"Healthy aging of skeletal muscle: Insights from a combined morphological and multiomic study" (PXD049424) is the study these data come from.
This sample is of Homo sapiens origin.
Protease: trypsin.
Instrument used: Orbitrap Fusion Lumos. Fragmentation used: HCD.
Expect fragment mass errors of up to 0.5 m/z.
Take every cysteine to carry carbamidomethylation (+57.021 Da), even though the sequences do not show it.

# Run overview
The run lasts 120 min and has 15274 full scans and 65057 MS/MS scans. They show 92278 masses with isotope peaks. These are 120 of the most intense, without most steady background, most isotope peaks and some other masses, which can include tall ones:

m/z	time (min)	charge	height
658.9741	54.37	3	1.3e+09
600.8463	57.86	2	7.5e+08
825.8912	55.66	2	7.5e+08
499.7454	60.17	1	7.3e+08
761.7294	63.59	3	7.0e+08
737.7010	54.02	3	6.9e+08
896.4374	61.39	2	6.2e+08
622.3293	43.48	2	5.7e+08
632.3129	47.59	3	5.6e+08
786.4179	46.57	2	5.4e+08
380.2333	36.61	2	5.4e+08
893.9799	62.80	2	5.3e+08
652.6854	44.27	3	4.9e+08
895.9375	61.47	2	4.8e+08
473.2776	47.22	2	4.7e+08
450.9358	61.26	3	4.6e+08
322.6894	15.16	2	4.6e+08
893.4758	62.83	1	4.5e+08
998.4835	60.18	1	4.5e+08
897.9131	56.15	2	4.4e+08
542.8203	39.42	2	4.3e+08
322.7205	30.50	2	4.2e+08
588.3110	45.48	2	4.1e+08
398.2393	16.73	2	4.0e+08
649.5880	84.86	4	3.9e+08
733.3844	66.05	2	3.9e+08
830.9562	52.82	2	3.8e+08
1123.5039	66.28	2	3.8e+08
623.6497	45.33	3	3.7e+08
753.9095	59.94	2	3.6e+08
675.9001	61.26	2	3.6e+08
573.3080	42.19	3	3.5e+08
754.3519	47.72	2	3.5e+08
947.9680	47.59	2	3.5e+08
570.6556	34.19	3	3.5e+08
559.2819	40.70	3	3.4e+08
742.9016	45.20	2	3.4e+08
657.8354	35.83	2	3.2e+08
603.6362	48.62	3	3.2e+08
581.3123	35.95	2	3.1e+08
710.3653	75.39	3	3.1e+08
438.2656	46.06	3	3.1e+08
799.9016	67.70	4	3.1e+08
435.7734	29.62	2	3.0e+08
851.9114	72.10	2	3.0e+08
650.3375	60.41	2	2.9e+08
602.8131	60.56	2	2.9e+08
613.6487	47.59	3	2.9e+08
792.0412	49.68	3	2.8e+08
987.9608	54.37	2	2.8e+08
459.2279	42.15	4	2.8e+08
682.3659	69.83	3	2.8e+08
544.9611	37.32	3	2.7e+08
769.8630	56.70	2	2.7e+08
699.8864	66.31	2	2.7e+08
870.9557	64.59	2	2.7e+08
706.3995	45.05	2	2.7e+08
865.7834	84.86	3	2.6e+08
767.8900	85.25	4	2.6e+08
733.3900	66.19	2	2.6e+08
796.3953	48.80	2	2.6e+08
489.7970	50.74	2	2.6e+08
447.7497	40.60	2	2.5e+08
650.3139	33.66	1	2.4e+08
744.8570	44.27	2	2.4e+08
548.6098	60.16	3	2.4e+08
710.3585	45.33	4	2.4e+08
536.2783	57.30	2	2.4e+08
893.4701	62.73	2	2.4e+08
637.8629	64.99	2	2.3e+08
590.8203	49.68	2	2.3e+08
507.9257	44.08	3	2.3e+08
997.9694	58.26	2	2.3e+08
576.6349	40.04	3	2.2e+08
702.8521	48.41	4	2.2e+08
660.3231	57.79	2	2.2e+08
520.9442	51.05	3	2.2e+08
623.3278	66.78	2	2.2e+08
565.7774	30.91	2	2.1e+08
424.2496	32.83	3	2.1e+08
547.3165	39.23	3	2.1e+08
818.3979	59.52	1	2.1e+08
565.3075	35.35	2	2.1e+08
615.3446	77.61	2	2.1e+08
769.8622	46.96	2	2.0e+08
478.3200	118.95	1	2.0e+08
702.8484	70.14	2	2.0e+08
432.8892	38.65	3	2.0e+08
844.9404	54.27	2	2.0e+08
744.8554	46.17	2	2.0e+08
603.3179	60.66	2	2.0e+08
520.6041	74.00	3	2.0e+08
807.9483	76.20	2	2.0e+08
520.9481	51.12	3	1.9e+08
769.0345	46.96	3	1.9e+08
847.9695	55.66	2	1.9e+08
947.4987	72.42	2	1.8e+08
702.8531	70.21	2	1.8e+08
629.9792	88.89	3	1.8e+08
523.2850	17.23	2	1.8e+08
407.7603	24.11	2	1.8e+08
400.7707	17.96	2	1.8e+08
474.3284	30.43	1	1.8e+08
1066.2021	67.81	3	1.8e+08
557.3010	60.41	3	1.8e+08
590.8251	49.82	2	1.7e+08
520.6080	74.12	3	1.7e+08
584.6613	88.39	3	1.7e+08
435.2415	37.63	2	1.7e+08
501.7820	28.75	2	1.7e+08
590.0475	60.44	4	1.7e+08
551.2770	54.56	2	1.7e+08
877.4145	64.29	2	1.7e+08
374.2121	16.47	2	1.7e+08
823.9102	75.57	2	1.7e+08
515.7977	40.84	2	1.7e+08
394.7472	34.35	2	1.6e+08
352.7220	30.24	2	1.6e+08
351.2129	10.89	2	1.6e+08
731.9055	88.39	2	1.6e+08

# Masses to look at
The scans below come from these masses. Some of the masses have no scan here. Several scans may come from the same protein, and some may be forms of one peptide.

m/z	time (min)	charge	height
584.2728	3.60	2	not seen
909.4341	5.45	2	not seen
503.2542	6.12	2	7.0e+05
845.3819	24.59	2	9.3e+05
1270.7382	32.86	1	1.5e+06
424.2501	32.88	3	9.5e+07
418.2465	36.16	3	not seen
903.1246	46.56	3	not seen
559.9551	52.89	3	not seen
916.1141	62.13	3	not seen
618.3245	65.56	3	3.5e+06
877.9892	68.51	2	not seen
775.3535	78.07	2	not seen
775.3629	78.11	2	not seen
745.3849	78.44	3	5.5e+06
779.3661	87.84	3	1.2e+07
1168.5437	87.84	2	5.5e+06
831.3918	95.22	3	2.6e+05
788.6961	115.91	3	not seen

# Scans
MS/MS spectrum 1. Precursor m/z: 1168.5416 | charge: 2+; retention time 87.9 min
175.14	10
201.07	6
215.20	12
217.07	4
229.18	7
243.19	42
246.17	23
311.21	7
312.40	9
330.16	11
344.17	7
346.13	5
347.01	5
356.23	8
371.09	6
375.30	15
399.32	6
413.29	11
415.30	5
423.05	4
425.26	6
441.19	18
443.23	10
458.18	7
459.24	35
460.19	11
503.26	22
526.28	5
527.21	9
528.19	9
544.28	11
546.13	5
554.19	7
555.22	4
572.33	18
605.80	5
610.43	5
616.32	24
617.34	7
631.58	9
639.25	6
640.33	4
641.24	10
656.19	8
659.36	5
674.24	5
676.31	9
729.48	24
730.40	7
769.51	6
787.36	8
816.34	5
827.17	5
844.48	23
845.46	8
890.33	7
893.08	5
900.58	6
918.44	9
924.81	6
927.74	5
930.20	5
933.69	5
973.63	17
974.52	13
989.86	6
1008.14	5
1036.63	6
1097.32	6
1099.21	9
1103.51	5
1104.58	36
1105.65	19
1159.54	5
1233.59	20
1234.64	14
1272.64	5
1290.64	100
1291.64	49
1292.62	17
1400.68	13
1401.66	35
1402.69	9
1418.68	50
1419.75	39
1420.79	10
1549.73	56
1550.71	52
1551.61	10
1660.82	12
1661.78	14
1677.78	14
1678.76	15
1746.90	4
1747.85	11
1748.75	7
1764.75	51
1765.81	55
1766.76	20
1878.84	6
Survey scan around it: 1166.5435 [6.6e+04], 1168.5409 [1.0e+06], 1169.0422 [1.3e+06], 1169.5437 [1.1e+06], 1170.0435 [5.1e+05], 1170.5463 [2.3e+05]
Identified fragments: 175.14 = y_1; 246.17 = y_2; 375.30 = y_3; 503.26 = y_4; 616.32 = y_5; 729.48 = y_6; 844.48 = y_7; 973.63 = y_8; 1104.58 = y_9; 1233.59 = y_10; 1290.64 = y_11; 1418.68 = y_12; 1549.73 = y_13; 1677.78 = y_14; 1764.75 = y_15; 243.19 = b_2; 344.17 = b_3; 459.24 = b_4; 572.33 = b_5; 659.36 = b_6; 787.36 = b_7; 918.44 = b_8; 1103.51 = b_10; 229.18 = y_2-NH3; 1272.64 = y_11-H2O; 1400.68 = y_12-H2O; 1401.66 = y_12-NH3; 1660.82 = y_14-NH3; 1746.90 = y_15-H2O; 1747.85 = y_15-NH3; 441.19 = b_4-H2O; 554.19 = b_5-H2O; 641.24 = b_6-H2O; 769.51 = b_7-H2O; 900.58 = b_8-H2O; 215.20 = a_2; 544.28 = a_5; 1159.54 = parent-H2O++; 460.19 = b_4 isotope; 730.40 = y_6 isotope; 845.46 = y_7 isotope; 974.52 = y_8 isotope; 1105.65 = y_9 isotope; 1234.64 = y_10 isotope; 1291.64 = y_11 isotope; 1402.69 = y_12-NH3 isotope; 1419.75 = y_12 isotope; 1550.71 = y_13 isotope; 1661.78 = y_14-NH3 isotope; 1678.76 = y_14 isotope; 1748.75 = y_15-NH3 isotope; 1765.81 = y_15 isotope
Candidate: LETDISQMQGEMEDILQEAR
Posterior probability: 0.99
Protein: Myosin-2 (MYH2, Q9UKX2)

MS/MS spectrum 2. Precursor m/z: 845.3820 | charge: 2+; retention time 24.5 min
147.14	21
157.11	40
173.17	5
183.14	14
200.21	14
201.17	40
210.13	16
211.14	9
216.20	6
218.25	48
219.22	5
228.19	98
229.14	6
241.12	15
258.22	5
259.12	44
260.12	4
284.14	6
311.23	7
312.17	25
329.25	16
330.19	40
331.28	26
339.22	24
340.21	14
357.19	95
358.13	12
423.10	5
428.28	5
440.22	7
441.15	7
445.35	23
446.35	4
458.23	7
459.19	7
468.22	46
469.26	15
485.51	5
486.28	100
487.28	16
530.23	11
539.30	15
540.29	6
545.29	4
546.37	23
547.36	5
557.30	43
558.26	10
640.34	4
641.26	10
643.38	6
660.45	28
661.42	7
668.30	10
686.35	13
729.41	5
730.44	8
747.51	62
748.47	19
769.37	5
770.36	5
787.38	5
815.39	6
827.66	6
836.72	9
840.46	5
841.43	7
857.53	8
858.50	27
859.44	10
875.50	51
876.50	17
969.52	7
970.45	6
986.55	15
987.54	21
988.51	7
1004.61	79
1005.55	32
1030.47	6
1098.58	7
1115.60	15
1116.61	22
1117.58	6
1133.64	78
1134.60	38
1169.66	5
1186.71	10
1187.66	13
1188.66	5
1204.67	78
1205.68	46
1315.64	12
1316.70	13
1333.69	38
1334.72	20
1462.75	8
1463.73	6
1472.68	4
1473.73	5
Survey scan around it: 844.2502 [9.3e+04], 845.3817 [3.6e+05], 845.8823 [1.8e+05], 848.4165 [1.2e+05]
Identified fragments: 147.14 = y_1; 218.25 = y_2; 331.28 = y_3; 445.35 = y_4; 546.37 = y_5; 660.45 = y_6; 747.51 = y_7; 875.50 = y_8; 1004.61 = y_9; 1133.64 = y_10; 1204.67 = y_11; 1333.69 = y_12; 1462.75 = y_13; 157.11 = b_1; 228.19 = b_2; 357.19 = b_3; 486.28 = b_4; 557.30 = b_5; 686.35 = b_6; 815.39 = b_7; 1030.47 = b_9; 1472.68 = b_13; 201.17 = y_2-NH3; 428.28 = y_4-NH3; 643.38 = y_6-NH3; 729.41 = y_7-H2O; 730.44 = y_7-NH3; 857.53 = y_8-H2O; 858.50 = y_8-NH3; 986.55 = y_9-H2O; 987.54 = y_9-NH3; 1115.60 = y_10-H2O; 1116.61 = y_10-NH3; 1186.71 = y_11-H2O; 1187.66 = y_11-NH3; 1315.64 = y_12-H2O; 1316.70 = y_12-NH3; 210.13 = b_2-H2O; 339.22 = b_3-H2O; 468.22 = b_4-H2O; 539.30 = b_5-H2O; 668.30 = b_6-H2O; 329.25 = a_3; 458.23 = a_4; 787.38 = a_7; 200.21 = a_2 or y_2-H2O; 836.72 = parent-H2O++; 358.13 = b_3 isotope; 446.35 = y_4 isotope; 487.28 = b_4 isotope; 547.36 = y_5 isotope; 558.26 = b_5 isotope; 661.42 = y_6 isotope; 748.47 = y_7 isotope; 859.44 = y_8-NH3 isotope; 876.50 = y_8 isotope; 988.51 = y_9-NH3 isotope; 1005.55 = y_9 isotope; 1117.58 = y_10-NH3 isotope; 1134.60 = y_10 isotope; 1188.66 = y_11-NH3 isotope; 1205.68 = y_11 isotope; 1334.72 = y_12 isotope; 1463.73 = y_13 isotope; 1473.73 = b_13 isotope
Candidate: [Formyl]-QAEEAEEQSNTNLAK
Posterior probability: 0.85
Protein: Myosin-2 (MYH2, Q9UKX2)

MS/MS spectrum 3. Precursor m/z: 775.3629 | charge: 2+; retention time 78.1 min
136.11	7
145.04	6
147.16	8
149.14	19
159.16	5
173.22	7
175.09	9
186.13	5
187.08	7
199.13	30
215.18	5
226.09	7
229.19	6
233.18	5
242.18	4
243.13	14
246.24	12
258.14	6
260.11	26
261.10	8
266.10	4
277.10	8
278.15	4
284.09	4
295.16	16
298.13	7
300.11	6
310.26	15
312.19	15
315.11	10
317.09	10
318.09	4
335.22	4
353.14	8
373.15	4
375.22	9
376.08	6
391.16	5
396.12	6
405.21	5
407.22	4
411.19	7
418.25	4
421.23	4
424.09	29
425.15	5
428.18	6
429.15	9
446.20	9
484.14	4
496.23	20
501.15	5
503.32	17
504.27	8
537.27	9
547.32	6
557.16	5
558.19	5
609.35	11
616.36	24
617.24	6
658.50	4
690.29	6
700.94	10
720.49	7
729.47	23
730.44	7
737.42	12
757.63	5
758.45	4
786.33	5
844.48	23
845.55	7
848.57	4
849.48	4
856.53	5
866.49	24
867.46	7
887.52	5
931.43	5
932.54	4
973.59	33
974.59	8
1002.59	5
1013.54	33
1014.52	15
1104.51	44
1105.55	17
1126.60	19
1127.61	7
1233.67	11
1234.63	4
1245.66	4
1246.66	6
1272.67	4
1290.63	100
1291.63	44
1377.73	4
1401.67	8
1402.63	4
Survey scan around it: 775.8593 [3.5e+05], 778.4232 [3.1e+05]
Relative to scan 1, this peptide measures about 786.36 Da lighter. Shared peaks include scan 1's y_4, y_5, y_6, y_7, y_8, y_9, y_10 and y_11. Shifted by that mass: scan 1's b_10 to 317.09 (b_3 here).
Identified fragments: 175.09 = y_1; 246.24 = y_2; 375.22 = y_3; 503.32 = y_4; 616.36 = y_5; 729.47 = y_6; 844.48 = y_7; 973.59 = y_8; 1104.51 = y_9; 1233.67 = y_10; 1290.63 = y_11; 260.11 = b_2; 317.09 = b_3; 446.20 = b_4; 229.19 = y_2-NH3; 1272.67 = y_11-H2O; 1401.67 = y_12-NH3; 700.94 = y_12-H2O++; 242.18 = b_2-H2O; 243.13 = b_2-NH3; 300.11 = b_3-NH3; 428.18 = b_4-H2O; 429.15 = b_4-NH3; 418.25 = a_4; 617.24 = y_5 isotope; 730.44 = y_6 isotope; 845.55 = y_7 isotope; 974.59 = y_8 isotope; 1105.55 = y_9 isotope; 1234.63 = y_10 isotope; 1291.63 = y_11 isotope; 1402.63 = y_12-NH3 isotope
Candidate: MQGEMEDILQEAR
Posterior probability: 0.90
Protein: Myosin-2 (MYH2, Q9UKX2)

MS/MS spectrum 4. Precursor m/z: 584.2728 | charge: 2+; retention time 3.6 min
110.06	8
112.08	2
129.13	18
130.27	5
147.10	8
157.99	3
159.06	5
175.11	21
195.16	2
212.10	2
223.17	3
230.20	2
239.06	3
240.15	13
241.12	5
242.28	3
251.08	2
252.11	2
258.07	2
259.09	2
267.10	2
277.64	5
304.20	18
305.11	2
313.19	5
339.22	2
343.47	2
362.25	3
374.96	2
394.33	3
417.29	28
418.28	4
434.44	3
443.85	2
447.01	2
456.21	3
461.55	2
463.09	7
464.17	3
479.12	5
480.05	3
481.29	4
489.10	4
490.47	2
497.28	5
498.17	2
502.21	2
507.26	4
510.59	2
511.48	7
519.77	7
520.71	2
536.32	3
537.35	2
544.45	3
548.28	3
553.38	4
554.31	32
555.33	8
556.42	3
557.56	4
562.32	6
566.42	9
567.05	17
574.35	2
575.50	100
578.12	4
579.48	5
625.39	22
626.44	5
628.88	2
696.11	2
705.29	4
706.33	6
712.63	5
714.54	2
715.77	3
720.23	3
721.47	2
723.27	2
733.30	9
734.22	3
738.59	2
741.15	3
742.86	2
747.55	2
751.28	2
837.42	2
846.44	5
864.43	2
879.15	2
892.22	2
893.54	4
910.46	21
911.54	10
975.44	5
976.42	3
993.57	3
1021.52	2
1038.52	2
Identified fragments: 175.11 = y_1; 304.20 = y_2; 417.29 = y_3; 554.31 = y_4; 625.39 = y_5; 910.46 = y_8; 1038.52 = y_9; 258.07 = b_2; 456.21 = b_4; 751.28 = b_7; 864.43 = b_8; 993.57 = b_9; 536.32 = y_4-H2O; 240.15 = b_2-H2O; 733.30 = b_7-H2O; 846.44 = b_8-H2O; 975.44 = b_9-H2O; 230.20 = a_2; 575.50 = parent-H2O++; 110.06 = immonium H; 418.28 = y_3 isotope; 555.33 = y_4 isotope; 626.44 = y_5 isotope; 911.54 = y_8 isotope
Candidate: EQD[Dehydrated]TSAHLER
Posterior probability: 0.55
Next best: EQDT[Dehydrated]SAHLER (0.30)
Too few site-determining ions to place the modification firmly.
Protein: Myosin-2 (MYH2, Q9UKX2) (or a close relative)

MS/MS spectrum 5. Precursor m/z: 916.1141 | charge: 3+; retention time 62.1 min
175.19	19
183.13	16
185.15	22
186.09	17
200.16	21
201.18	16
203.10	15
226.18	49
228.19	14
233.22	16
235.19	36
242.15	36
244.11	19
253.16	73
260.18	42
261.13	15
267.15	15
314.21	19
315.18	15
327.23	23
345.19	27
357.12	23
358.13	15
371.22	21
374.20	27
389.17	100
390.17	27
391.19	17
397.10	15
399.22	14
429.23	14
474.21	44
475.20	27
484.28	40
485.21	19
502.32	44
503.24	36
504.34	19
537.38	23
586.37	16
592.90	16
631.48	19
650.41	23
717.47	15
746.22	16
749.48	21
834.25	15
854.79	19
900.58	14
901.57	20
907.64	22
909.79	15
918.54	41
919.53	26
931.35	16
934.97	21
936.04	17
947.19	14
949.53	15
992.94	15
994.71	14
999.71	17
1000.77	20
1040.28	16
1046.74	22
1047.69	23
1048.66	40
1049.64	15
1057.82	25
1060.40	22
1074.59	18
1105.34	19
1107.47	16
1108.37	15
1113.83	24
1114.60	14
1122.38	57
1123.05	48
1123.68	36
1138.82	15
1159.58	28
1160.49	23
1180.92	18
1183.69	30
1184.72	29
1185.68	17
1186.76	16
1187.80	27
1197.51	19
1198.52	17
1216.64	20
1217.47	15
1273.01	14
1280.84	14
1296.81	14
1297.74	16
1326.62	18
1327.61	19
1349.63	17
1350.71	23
Identified fragments: 260.18 = y_2; 374.20 = y_3; 537.38 = y_4; 650.41 = y_5; 749.48 = y_6; 1046.74 = y_9; 1183.69 = y_10; 1296.81 = y_11; 1057.82 = y_18++; 1122.38 = y_19++; 484.28 = b_12+++; 999.71 = b_17++; 242.15 = y_2-H2O; 235.19 = a_2; 1048.66 = y_18-H2O++ or b_18++
Candidate: FDKIEDMAMMTHLHEPAVLYNLK
Posterior probability: 0.99
Protein: Myosin-13 (MYH13, Q9UKX3)

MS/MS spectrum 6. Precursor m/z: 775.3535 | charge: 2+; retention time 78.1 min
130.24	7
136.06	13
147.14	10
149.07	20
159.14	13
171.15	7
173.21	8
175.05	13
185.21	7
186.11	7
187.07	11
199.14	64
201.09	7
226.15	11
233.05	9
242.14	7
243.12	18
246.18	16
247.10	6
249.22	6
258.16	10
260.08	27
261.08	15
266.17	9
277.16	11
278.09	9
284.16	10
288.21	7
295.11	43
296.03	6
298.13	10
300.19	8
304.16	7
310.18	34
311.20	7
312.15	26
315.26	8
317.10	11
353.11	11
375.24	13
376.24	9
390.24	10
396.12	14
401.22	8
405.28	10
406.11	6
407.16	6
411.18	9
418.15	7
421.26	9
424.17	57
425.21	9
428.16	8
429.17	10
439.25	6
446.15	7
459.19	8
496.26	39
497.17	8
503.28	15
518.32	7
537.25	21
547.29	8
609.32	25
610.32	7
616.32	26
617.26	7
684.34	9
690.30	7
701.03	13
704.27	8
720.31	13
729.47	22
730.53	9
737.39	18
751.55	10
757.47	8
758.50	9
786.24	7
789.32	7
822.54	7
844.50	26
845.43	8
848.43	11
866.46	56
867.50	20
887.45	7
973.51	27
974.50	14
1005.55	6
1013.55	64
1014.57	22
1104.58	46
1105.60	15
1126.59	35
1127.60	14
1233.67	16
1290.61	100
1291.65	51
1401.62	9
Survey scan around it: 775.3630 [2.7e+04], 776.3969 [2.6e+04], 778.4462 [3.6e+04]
Same precursor as scan 3 and at about the same time. The peaks in common include scan 3's y_4, y_5, y_6, y_7, y_8, y_9, y_10 and y_11.
Identified fragments: 175.05 = y_1; 246.18 = y_2; 375.24 = y_3; 503.28 = y_4; 616.32 = y_5; 729.47 = y_6; 844.50 = y_7; 973.51 = y_8; 1104.58 = y_9; 1233.67 = y_10; 1290.61 = y_11; 260.08 = b_2; 317.10 = b_3; 446.15 = b_4; 1401.62 = y_12-NH3; 242.14 = b_2-H2O; 243.12 = b_2-NH3; 300.19 = b_3-NH3; 428.16 = b_4-H2O; 429.17 = b_4-NH3; 418.15 = a_4; 617.26 = y_5 isotope; 730.53 = y_6 isotope; 845.43 = y_7 isotope; 974.50 = y_8 isotope; 1105.60 = y_9 isotope; 1291.65 = y_11 isotope
Candidate: MQGEMEDILQEAR
Posterior probability: 0.99
Protein: Myosin-2 (MYH2, Q9UKX2)

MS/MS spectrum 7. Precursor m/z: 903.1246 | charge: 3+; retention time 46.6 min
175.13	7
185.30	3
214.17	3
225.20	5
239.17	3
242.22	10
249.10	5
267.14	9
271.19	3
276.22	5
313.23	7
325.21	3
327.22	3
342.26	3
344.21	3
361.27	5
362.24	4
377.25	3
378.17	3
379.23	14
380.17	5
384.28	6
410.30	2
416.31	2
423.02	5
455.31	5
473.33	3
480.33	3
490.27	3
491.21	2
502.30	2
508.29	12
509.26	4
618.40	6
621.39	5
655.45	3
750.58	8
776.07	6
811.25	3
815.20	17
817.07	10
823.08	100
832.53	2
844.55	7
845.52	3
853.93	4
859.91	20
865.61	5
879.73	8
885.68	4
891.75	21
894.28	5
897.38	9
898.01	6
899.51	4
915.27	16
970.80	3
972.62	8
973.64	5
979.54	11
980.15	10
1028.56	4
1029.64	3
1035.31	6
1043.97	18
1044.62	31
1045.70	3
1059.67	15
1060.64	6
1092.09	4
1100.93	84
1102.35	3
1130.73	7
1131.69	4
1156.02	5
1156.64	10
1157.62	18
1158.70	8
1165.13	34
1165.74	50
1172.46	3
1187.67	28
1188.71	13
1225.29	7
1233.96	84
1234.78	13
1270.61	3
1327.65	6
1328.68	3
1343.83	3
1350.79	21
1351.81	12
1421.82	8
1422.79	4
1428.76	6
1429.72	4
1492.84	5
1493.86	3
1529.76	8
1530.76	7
Identified fragments: 175.13 = y_1; 416.31 = y_3; 844.55 = y_7; 1044.62 = y_9; 1157.62 = y_10; 1343.83 = y_12; 815.20 = y_14++; 915.27 = y_16++; 979.54 = y_17++; 1043.97 = y_18++; 1100.93 = y_19++; 1165.13 = y_20++; 1233.96 = y_21++; 823.08 = y_21+++; 242.22 = b_2; 379.23 = b_3; 508.29 = b_4; 621.39 = b_5; 776.07 = b_13++; 832.53 = b_14++; 271.19 = y_2-NH3; 225.20 = b_2-NH3; 361.27 = b_3-H2O; 490.27 = b_4-H2O; 214.17 = a_2; 480.33 = a_4; 817.07 = y_21-H2O+++ or y_21-NH3+++; 897.38 = parent-H2O+++; 380.17 = b_3 isotope; 509.26 = b_4 isotope; 845.52 = y_7 isotope; 1045.70 = y_9 isotope; 1158.70 = y_10 isotope
Candidate: LQHELEEAEERADIAESQVNKLR
Posterior probability: 0.50
Next best: IQHELEEAEERADIAESQVNKLR (0.50)
The I/L forms fit the peaks equally well.
Protein: Myosin-2 (MYH2, Q9UKX2) (or a close relative)

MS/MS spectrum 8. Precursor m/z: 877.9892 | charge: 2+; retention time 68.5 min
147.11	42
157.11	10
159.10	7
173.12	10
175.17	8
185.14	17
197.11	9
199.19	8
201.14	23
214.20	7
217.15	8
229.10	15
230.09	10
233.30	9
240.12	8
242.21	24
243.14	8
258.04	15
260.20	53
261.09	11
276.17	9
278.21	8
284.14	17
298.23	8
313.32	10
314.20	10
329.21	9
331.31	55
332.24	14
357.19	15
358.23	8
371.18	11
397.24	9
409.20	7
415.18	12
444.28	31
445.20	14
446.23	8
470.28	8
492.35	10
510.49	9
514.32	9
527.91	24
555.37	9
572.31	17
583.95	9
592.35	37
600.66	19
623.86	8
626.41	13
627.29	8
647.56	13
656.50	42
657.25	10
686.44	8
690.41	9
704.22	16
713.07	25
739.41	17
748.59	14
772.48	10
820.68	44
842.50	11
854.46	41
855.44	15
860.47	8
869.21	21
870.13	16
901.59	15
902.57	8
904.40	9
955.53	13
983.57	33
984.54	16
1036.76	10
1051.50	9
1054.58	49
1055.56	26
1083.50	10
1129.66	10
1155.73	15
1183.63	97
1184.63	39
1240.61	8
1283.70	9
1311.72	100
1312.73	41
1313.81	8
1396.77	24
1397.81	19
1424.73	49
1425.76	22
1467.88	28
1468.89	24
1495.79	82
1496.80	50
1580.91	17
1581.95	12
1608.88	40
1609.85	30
Identified fragments: 147.11 = y_1; 260.20 = y_2; 331.31 = y_3; 444.28 = y_4; 572.31 = y_5; 772.48 = y_7; 901.59 = y_8; 1129.66 = y_10; 820.68 = y_14++; 229.10 = b_2; 357.19 = b_3; 470.28 = b_4; 626.41 = b_5; 739.41 = b_6; 854.46 = b_7; 983.57 = b_8; 1054.58 = b_9; 527.91 = b_9++; 1183.63 = b_10; 592.35 = b_10++; 1311.72 = b_11; 656.50 = b_11++; 1424.73 = b_12; 713.07 = b_12++; 1495.79 = b_13; 748.59 = b_13++; 1608.88 = b_14; 242.21 = y_2-H2O; 313.32 = y_3-H2O; 314.20 = y_3-NH3; 555.37 = y_5-NH3; 201.14 = a_2; 329.21 = a_3; 955.53 = a_8; 1283.70 = a_11; 1396.77 = a_12; 1580.91 = a_14; 869.21 = parent-H2O++; 855.44 = b_7 isotope; 902.57 = y_8 isotope; 984.54 = b_8 isotope; 1055.56 = b_9 isotope; 1184.63 = b_10 isotope; 1312.73 = b_11 isotope; 1425.76 = b_12 isotope; 1496.80 = b_13 isotope; 1609.85 = b_14 isotope
Candidate: DLQLRLDEAEQLALK
Posterior probability: 0.99
Protein: Myosin-2 (MYH2, Q9UKX2) (or a close relative)

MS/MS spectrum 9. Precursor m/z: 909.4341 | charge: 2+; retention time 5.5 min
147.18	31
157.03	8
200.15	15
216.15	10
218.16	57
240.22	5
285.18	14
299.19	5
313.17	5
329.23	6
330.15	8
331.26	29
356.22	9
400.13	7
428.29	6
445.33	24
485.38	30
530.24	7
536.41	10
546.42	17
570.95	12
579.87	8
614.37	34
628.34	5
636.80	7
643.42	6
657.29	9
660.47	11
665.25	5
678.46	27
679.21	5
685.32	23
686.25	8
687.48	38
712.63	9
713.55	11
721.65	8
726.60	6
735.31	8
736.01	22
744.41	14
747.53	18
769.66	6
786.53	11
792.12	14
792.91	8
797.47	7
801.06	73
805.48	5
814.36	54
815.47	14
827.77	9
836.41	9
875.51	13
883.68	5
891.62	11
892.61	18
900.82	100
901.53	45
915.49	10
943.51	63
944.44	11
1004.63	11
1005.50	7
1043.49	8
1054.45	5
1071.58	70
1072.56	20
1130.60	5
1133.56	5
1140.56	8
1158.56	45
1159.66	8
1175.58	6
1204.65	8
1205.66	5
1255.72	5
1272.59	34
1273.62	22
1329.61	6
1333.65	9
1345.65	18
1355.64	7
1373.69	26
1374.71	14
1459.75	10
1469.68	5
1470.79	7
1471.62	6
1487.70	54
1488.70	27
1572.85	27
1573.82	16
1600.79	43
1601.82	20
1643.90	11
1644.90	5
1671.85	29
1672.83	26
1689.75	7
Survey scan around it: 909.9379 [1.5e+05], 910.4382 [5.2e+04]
Against scan 2, the neutral mass is about 128.10 Da heavier. The peaks in common include that scan's y_5, y_6, y_7, y_8, y_9, y_10, y_11 and y_12. Shifted by that mass: that scan's b_1 to 285.18 (b_2 here), b_2 to 356.22 (b_3 here), b_3 to 485.38 (b_4 here), b_4 to 614.37 (b_5 here), b_5 to 685.32 (b_6 here).
Identified fragments: 147.18 = y_1; 218.16 = y_2; 331.26 = y_3; 445.33 = y_4; 546.42 = y_5; 660.47 = y_6; 747.53 = y_7; 875.51 = y_8; 1004.63 = y_9; 1133.56 = y_10; 1204.65 = y_11; 1333.65 = y_12; 285.18 = b_2; 356.22 = b_3; 485.38 = b_4; 614.37 = b_5; 685.32 = b_6; 814.36 = b_7; 943.51 = b_8; 1071.58 = b_9; 536.41 = b_9++; 1158.56 = b_10; 579.87 = b_10++; 1272.59 = b_11; 636.80 = b_11++; 1373.69 = b_12; 687.48 = b_12++; 1487.70 = b_13; 744.41 = b_13++; 1600.79 = b_14; 801.06 = b_14++; 1671.85 = b_15; 836.41 = b_15++; 200.15 = y_2-H2O; 428.29 = y_4-NH3; 643.42 = y_6-NH3; 797.47 = b_7-NH3; 1054.45 = b_9-NH3; 1140.56 = b_10-H2O; 1255.72 = b_11-NH3; 1355.64 = b_12-H2O; 1469.68 = b_13-H2O; 1470.79 = b_13-NH3; 657.29 = a_6; 786.53 = a_7; 915.49 = a_8; 1043.49 = a_9; 1130.60 = a_10; 1345.65 = a_12; 1643.90 = y_15-H2O or a_15; 900.82 = parent-H2O++; 686.25 = b_6 isotope; 815.47 = b_7 isotope; 944.44 = b_8 isotope; 1005.50 = y_9 isotope; 1072.56 = b_9 isotope; 1159.66 = b_10 isotope; 1205.66 = y_11 isotope; 1273.62 = b_11 isotope; 1374.71 = b_12 isotope; 1471.62 = b_13-NH3 isotope; 1488.70 = b_13 isotope; 1601.82 = b_14 isotope; 1672.83 = b_15 isotope
Candidate: RQAEEAEEQSNTNLAK
Posterior probability: 0.99
Protein: Myosin-2 (MYH2, Q9UKX2)

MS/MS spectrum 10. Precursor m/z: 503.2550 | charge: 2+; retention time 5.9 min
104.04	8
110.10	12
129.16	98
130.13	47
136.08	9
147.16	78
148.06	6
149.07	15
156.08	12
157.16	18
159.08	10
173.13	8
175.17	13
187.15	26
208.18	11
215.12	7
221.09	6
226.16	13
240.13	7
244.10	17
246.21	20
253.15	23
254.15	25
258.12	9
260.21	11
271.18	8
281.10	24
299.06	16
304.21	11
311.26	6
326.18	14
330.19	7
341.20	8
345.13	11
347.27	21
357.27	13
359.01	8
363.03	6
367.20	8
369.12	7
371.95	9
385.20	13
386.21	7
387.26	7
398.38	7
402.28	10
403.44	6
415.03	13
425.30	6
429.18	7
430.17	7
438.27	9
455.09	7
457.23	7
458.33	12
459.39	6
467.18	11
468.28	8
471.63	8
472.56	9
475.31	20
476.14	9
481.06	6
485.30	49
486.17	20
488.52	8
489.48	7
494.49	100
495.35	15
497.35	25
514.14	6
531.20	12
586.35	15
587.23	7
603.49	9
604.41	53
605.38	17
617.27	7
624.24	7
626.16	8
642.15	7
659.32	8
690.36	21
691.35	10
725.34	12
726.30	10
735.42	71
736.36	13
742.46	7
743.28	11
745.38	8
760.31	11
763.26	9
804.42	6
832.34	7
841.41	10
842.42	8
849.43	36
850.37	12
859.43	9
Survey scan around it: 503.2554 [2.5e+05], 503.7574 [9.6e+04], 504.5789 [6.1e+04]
Identified fragments: 147.16 = y_1; 246.21 = y_2; 347.27 = y_3; 475.31 = y_4; 604.41 = y_5; 735.42 = y_6; 849.43 = y_7; 425.30 = y_7++; 157.16 = b_1; 271.18 = b_2; 402.28 = b_3; 531.20 = b_4; 659.32 = b_5; 760.31 = b_6; 859.43 = b_7; 457.23 = y_4-H2O; 458.33 = y_4-NH3; 586.35 = y_5-H2O; 832.34 = y_7-NH3; 253.15 = b_2-H2O; 254.15 = b_2-NH3; 385.20 = b_3-NH3; 514.14 = b_4-NH3; 742.46 = b_6-H2O; 841.41 = b_7-H2O; 129.16 = a_1; 494.49 = parent-H2O++; 104.04 = immonium M; 587.23 = y_5-H2O isotope; 605.38 = y_5 isotope; 736.36 = y_6 isotope; 850.37 = y_7 isotope
Candidate: [Formyl]-KNMEQTVK
Posterior probability: 0.90
Protein: Myosin-2 (MYH2, Q9UKX2) (or a close relative)

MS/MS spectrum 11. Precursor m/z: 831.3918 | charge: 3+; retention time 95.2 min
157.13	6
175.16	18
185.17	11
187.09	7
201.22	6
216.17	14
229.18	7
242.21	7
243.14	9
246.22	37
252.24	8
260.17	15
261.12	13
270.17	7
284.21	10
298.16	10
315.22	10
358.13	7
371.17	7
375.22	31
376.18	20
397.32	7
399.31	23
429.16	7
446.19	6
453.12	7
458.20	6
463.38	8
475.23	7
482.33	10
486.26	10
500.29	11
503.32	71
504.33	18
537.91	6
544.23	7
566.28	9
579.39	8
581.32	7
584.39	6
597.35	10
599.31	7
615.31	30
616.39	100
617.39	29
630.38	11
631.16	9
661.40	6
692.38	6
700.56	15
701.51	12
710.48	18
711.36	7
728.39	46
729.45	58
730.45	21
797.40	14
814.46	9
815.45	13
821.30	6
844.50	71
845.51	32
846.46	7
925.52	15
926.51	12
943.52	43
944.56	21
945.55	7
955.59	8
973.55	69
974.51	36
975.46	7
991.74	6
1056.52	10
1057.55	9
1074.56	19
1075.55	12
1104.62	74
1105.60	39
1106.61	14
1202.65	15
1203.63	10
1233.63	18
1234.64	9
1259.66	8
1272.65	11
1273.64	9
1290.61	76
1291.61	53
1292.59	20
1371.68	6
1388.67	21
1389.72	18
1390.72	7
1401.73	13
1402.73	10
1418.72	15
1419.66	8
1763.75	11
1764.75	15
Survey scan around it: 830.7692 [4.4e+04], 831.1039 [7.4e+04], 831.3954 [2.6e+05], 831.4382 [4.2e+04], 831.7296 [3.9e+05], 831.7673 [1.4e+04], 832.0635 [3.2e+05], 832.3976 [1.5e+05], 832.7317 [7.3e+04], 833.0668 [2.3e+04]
Against scan 1, the neutral mass is about 156.08 Da heavier. The peaks in common include that scan's y_6, y_7, y_8, y_9, y_10, y_11, y_12 and y_15. Moved by the same mass: scan 1's b_2 to 399.31 (b_3 here), b_3 to 500.29 (b_4 here), b_4 to 615.31 (b_5 here), b_5 to 728.39 (b_6 here), b_6 to 815.45 (b_7 here).
Identified fragments: 175.16 = y_1; 246.22 = y_2; 375.22 = y_3; 503.32 = y_4; 616.39 = y_5; 729.45 = y_6; 844.50 = y_7; 973.55 = y_8; 1104.62 = y_9; 1233.63 = y_10; 1290.61 = y_11; 1418.72 = y_12; 1764.75 = y_15; 270.17 = b_2; 399.31 = b_3; 500.29 = b_4; 615.31 = b_5; 728.39 = b_6; 815.45 = b_7; 943.52 = b_8; 1074.56 = b_9; 537.91 = b_9++; 1202.65 = b_10; 1259.66 = b_11; 630.38 = b_11++; 1388.67 = b_12; 1763.75 = b_15; 229.18 = y_2-NH3; 358.13 = y_3-NH3; 486.26 = y_4-NH3; 599.31 = y_5-NH3; 955.59 = y_8-H2O; 1272.65 = y_11-H2O; 482.33 = b_4-H2O; 597.35 = b_5-H2O; 797.40 = b_7-H2O; 925.52 = b_8-H2O; 1056.52 = b_9-H2O; 1371.68 = b_12-NH3; 242.21 = a_2; 252.24 = b_2-H2O or y_4++; 504.33 = y_4 isotope; 730.45 = y_6 isotope; 845.51 = y_7 isotope; 944.56 = b_8 isotope; 974.51 = y_8 isotope; 1075.55 = b_9 isotope; 1105.60 = y_9 isotope; 1203.63 = b_10 isotope; 1234.64 = y_10 isotope; 1273.64 = y_11-H2O isotope; 1291.61 = y_11 isotope; 1389.72 = b_12 isotope; 1419.66 = y_12 isotope
Candidate: [Formyl]-KLETDISQMQGEMEDILQEAR
Posterior probability: 0.85
Protein: Myosin-2 (MYH2, Q9UKX2)

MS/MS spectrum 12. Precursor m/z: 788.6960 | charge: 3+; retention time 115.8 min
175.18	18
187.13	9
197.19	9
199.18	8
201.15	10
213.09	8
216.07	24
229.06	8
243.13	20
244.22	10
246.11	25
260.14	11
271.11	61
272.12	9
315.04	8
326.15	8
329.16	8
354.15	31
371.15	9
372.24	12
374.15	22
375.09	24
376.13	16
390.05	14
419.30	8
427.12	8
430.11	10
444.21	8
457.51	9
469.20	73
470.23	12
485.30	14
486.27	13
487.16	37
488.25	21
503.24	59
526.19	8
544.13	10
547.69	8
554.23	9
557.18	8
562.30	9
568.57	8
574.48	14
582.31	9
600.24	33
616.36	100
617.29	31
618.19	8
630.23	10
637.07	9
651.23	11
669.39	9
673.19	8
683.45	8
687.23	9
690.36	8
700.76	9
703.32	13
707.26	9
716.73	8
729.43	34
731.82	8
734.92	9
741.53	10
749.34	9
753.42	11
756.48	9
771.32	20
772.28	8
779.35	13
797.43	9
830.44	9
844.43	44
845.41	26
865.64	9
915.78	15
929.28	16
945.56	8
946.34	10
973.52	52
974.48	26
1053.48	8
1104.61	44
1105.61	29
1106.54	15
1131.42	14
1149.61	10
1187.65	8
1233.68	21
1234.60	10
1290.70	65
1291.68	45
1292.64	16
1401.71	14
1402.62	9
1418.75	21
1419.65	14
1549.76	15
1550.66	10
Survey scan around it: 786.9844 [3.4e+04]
Compared with scan 1, this peptide measures about 28.00 Da heavier. Shared peaks include scan 1's y_6, y_7, y_8, y_9, y_10, y_11, y_12 and y_13. Shifted by that mass: scan 1's b_2 to 271.11, b_3 to 372.24, b_4 to 487.16, b_5 to 600.24, b_6 to 687.23.
Identified fragments: 175.18 = y_1; 246.11 = y_2; 375.09 = y_3; 503.24 = y_4; 616.36 = y_5; 729.43 = y_6; 844.43 = y_7; 973.52 = y_8; 1104.61 = y_9; 1233.68 = y_10; 1290.70 = y_11; 1418.75 = y_12; 1549.76 = y_13; 271.11 = b_2; 372.24 = b_3; 487.16 = b_4; 600.24 = b_5; 687.23 = b_6; 946.34 = b_8; 1131.42 = b_10; 229.06 = y_2-NH3; 354.15 = b_3-H2O; 469.20 = b_4-H2O; 582.31 = b_5-H2O; 243.13 = a_2; 470.23 = b_4-H2O isotope; 845.41 = y_7 isotope; 974.48 = y_8 isotope; 1105.61 = y_9 isotope; 1234.60 = y_10 isotope; 1291.68 = y_11 isotope; 1419.65 = y_12 isotope; 1550.66 = y_13 isotope
Candidate: [Formyl]-LETDISQMQGEMEDILQEAR
Posterior probability: 0.80
Protein: Myosin-2 (MYH2, Q9UKX2), if the peptide is right

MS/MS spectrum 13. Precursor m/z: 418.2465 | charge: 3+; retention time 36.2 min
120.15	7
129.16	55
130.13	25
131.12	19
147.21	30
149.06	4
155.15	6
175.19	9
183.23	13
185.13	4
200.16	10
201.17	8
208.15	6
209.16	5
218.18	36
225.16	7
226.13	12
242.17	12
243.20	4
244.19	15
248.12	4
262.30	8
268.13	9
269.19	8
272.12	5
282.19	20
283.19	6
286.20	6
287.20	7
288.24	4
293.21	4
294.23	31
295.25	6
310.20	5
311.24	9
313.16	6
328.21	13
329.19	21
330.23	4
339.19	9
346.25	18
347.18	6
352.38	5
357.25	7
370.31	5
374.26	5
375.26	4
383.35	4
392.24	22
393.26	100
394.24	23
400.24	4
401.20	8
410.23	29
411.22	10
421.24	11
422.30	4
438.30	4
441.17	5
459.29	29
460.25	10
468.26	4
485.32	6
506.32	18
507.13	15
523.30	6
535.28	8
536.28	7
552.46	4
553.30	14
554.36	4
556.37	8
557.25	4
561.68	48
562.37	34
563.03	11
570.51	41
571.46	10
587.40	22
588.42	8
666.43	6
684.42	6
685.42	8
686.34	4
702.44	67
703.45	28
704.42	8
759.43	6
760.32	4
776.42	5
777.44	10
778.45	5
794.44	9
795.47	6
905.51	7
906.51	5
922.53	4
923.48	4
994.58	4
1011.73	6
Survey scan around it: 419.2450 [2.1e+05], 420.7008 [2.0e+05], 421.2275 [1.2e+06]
Identified fragments: 147.21 = y_1; 218.18 = y_2; 346.25 = y_3; 459.29 = y_4; 587.40 = y_5; 294.23 = y_5++; 702.44 = y_6; 401.20 = y_7++; 1011.73 = y_9; 506.32 = y_9++; 570.51 = y_10++; 242.17 = b_2; 339.19 = b_3; 666.43 = b_6; 794.44 = b_7; 129.16 = y_1-H2O; 200.16 = y_2-H2O; 328.21 = y_3-H2O; 329.19 = y_3-NH3; 685.42 = y_6-NH3; 392.24 = y_7-H2O++; 225.16 = b_2-NH3; 776.42 = b_7-H2O; 777.44 = b_7-NH3; 311.24 = a_3; 460.25 = y_4 isotope; 588.42 = y_5 isotope; 686.34 = y_6-NH3 isotope; 703.45 = y_6 isotope; 778.45 = b_7-NH3 isotope
Candidate: LQD[Dehydrated]LVDKLQAK
Posterior probability: 0.65
Next best: LQDLVD[Dehydrated]KLQAK (0.15)
Too few site-determining ions to place the modification firmly.
Protein: Myosin-2 (MYH2, Q9UKX2) (or a close relative), if the peptide is right

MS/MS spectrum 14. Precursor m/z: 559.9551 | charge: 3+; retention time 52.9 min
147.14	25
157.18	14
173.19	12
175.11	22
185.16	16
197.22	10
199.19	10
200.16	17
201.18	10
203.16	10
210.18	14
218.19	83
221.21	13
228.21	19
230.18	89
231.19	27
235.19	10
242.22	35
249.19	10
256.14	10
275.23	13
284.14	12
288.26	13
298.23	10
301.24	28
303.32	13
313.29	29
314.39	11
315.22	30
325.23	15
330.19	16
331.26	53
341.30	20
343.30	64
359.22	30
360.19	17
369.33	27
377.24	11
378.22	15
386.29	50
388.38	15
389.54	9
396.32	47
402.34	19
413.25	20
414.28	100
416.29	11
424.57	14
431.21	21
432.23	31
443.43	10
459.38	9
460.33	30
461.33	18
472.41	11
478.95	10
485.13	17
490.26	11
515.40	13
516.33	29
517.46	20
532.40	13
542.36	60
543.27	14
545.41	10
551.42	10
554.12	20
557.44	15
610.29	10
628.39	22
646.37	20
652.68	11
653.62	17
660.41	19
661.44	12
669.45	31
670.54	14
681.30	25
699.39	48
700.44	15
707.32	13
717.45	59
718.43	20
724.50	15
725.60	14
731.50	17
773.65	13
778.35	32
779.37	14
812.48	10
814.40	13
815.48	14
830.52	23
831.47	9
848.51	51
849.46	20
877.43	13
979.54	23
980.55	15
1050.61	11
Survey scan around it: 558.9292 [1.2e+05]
Identified fragments: 147.14 = y_1; 275.23 = y_2; 388.38 = y_3; 646.37 = y_5; 717.45 = y_6; 848.51 = y_7; 979.54 = y_8; 490.26 = y_8++; 1050.61 = y_9; 669.45 = y_12++; 157.18 = b_1; 228.21 = b_2; 557.44 = b_5; 628.39 = b_6; 699.39 = b_7; 830.52 = b_8; 210.18 = b_2-H2O; 200.16 = a_2; 313.29 = a_3; 700.44 = b_7 isotope; 718.43 = y_6 isotope; 831.47 = b_8 isotope; 849.46 = y_7 isotope; 980.55 = y_8 isotope
Candidate: [Formyl]-KAITDAAMMAEELKK
Posterior probability: 0.90
Protein: Myosin-2 (MYH2, Q9UKX2) (or a close relative)

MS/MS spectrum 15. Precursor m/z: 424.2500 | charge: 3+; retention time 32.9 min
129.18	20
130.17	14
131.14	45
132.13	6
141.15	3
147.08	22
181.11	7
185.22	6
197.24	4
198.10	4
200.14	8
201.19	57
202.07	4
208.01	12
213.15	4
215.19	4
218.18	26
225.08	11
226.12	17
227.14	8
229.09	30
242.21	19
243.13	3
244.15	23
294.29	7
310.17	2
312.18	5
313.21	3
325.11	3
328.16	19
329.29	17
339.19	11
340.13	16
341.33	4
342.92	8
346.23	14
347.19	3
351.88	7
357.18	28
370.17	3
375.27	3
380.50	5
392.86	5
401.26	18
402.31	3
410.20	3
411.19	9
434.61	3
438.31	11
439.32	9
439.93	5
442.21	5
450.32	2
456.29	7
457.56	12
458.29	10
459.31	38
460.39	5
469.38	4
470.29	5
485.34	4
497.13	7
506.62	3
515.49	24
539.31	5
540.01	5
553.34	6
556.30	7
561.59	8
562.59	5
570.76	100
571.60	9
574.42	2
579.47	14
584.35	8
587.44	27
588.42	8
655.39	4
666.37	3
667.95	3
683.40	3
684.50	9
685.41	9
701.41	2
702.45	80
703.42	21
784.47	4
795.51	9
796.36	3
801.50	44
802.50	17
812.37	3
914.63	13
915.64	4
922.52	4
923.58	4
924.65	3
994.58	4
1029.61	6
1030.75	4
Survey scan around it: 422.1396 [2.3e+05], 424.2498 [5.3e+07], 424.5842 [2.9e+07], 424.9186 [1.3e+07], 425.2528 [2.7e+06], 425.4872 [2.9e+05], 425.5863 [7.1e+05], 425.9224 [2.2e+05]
Identified fragments: 147.08 = y_1; 218.18 = y_2; 346.23 = y_3; 459.31 = y_4; 587.44 = y_5; 294.29 = y_5++; 702.45 = y_6; 351.88 = y_6++; 801.50 = y_7; 401.26 = y_7++; 914.63 = y_8; 1029.61 = y_9; 515.49 = y_9++; 579.47 = y_10++; 242.21 = b_2; 357.18 = b_3; 470.29 = b_4; 812.37 = b_7; 129.18 = y_1-H2O; 200.14 = y_2-H2O; 201.19 = y_2-NH3; 328.16 = y_3-H2O; 225.08 = b_2-NH3; 339.19 = b_3-H2O; 340.13 = b_3-NH3; 666.37 = b_6-H2O; 342.92 = b_6++ or y_6-H2O++; 684.50 = b_6 or y_6-H2O; 460.39 = y_4 isotope; 588.42 = y_5 isotope; 703.42 = y_6 isotope; 802.50 = y_7 isotope; 915.64 = y_8 isotope; 1030.75 = y_9 isotope
Candidate: LQDLVDKLQAK
Posterior probability: 0.99
Protein: Myosin-2 (MYH2, Q9UKX2) (or a close relative)

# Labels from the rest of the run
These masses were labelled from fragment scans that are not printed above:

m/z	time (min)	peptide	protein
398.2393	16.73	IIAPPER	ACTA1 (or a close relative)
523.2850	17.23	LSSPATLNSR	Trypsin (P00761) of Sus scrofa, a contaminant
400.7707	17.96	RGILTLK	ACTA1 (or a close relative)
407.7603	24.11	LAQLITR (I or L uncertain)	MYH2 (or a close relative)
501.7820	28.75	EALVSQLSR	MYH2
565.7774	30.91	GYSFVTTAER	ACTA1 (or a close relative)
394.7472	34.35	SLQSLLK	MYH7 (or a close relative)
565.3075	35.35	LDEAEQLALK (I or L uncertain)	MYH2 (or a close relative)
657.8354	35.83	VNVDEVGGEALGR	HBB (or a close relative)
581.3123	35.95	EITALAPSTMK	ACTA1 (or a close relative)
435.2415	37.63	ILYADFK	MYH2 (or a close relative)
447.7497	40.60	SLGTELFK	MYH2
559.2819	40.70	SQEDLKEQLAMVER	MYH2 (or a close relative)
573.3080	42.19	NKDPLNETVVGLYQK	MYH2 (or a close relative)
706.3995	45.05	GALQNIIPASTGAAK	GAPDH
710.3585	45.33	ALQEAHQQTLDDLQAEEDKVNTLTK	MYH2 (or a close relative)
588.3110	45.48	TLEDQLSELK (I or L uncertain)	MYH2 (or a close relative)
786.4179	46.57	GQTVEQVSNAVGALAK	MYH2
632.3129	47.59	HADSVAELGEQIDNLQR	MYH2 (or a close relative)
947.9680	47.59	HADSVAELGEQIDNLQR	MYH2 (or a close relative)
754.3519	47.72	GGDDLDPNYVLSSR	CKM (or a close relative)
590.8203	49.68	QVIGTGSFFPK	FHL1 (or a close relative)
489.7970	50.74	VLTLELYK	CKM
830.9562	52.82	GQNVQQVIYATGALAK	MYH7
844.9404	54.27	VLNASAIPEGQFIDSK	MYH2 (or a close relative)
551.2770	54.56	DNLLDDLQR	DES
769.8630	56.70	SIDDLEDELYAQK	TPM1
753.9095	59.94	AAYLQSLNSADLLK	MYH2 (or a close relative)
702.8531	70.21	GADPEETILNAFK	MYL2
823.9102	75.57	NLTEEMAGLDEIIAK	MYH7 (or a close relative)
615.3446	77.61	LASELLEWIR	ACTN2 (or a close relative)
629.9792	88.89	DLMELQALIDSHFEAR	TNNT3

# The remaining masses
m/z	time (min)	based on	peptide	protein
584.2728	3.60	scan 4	EQD[Dehydrated]TSAHLER (site uncertain)	MYH2 (or a close relative)
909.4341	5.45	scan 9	RQAEEAEEQSNTNLAK	MYH2
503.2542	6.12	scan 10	[Formyl]-KNMEQTVK	MYH2 (or a close relative)
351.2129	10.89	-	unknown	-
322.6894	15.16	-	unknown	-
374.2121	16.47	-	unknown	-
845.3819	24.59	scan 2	[Formyl]-QAEEAEEQSNTNLAK	MYH2
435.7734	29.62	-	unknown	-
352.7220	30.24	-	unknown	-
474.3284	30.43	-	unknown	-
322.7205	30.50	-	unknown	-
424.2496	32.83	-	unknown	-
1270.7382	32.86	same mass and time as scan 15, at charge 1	LQDLVDKLQAK	MYH2 (or a close relative)
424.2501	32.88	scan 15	LQDLVDKLQAK	MYH2 (or a close relative)
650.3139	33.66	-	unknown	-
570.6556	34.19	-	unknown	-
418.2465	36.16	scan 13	LQD[Dehydrated]LVDKLQAK (uncertain)	MYH2 (or a close relative), if the peptide is right
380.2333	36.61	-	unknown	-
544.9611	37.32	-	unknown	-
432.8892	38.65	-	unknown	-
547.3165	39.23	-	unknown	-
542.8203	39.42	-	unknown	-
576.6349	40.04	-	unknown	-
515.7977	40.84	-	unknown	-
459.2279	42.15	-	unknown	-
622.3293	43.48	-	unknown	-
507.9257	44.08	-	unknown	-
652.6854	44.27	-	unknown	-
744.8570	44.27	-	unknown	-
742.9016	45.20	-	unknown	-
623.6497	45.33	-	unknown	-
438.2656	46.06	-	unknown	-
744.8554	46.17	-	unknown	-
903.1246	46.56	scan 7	LQHELEEAEERADIAESQVNKLR (I or L uncertain)	MYH2 (or a close relative)
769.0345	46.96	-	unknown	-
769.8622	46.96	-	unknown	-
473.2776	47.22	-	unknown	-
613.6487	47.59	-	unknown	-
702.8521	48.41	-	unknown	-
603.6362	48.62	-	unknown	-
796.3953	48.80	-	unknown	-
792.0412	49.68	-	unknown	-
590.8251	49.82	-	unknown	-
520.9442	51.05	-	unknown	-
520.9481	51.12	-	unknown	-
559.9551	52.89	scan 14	[Formyl]-KAITDAAMMAEELKK	MYH2 (or a close relative)
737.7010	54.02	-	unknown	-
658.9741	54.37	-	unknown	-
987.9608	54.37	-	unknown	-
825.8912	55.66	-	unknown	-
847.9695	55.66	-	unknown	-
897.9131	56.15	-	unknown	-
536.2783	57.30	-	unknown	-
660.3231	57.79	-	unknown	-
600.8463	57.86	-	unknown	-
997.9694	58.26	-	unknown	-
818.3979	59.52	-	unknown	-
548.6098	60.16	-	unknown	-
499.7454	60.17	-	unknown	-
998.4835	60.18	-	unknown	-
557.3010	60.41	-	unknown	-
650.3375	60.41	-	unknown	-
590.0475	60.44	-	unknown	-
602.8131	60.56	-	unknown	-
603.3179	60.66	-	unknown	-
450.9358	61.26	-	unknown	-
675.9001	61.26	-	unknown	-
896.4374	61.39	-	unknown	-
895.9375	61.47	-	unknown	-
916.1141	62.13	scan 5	FDKIEDMAMMTHLHEPAVLYNLK	MYH13
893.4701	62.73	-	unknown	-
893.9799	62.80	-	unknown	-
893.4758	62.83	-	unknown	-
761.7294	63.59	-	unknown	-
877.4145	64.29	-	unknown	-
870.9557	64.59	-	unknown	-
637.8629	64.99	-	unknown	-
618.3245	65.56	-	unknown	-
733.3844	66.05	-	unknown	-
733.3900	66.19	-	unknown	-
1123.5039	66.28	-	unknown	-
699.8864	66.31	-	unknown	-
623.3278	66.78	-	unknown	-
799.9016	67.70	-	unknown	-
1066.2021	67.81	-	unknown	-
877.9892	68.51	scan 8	DLQLRLDEAEQLALK	MYH2 (or a close relative)
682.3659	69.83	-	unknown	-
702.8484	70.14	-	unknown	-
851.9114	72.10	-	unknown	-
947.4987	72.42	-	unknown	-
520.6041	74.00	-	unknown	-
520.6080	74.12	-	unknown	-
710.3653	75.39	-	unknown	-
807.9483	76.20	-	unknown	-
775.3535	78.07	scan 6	MQGEMEDILQEAR	MYH2
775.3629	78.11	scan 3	MQGEMEDILQEAR	MYH2
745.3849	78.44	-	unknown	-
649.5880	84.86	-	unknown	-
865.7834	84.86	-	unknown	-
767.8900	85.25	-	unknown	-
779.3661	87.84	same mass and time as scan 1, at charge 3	LETDISQMQGEMEDILQEAR	MYH2
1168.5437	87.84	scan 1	LETDISQMQGEMEDILQEAR	MYH2
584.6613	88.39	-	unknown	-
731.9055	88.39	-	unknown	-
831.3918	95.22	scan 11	[Formyl]-KLETDISQMQGEMEDILQEAR	MYH2
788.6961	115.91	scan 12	[Formyl]-LETDISQMQGEMEDILQEAR (uncertain)	MYH2, if the peptide is right
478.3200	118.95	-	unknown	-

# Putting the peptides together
- Scans 1, 2, 3, 4, 6, 7, 8, 9, 10, 11, 14 and 15: 11 peptides of Myosin-2 (MYH2, Q9UKX2). These scans cover residues 1735-1755, 1763-1787, 1790-1812, 1870-1880, 1886-1901 and 1905-1927 of its 1941 residues. 6 of the peptides could also come from a close relative. Scans 12 and 13 may belong here too.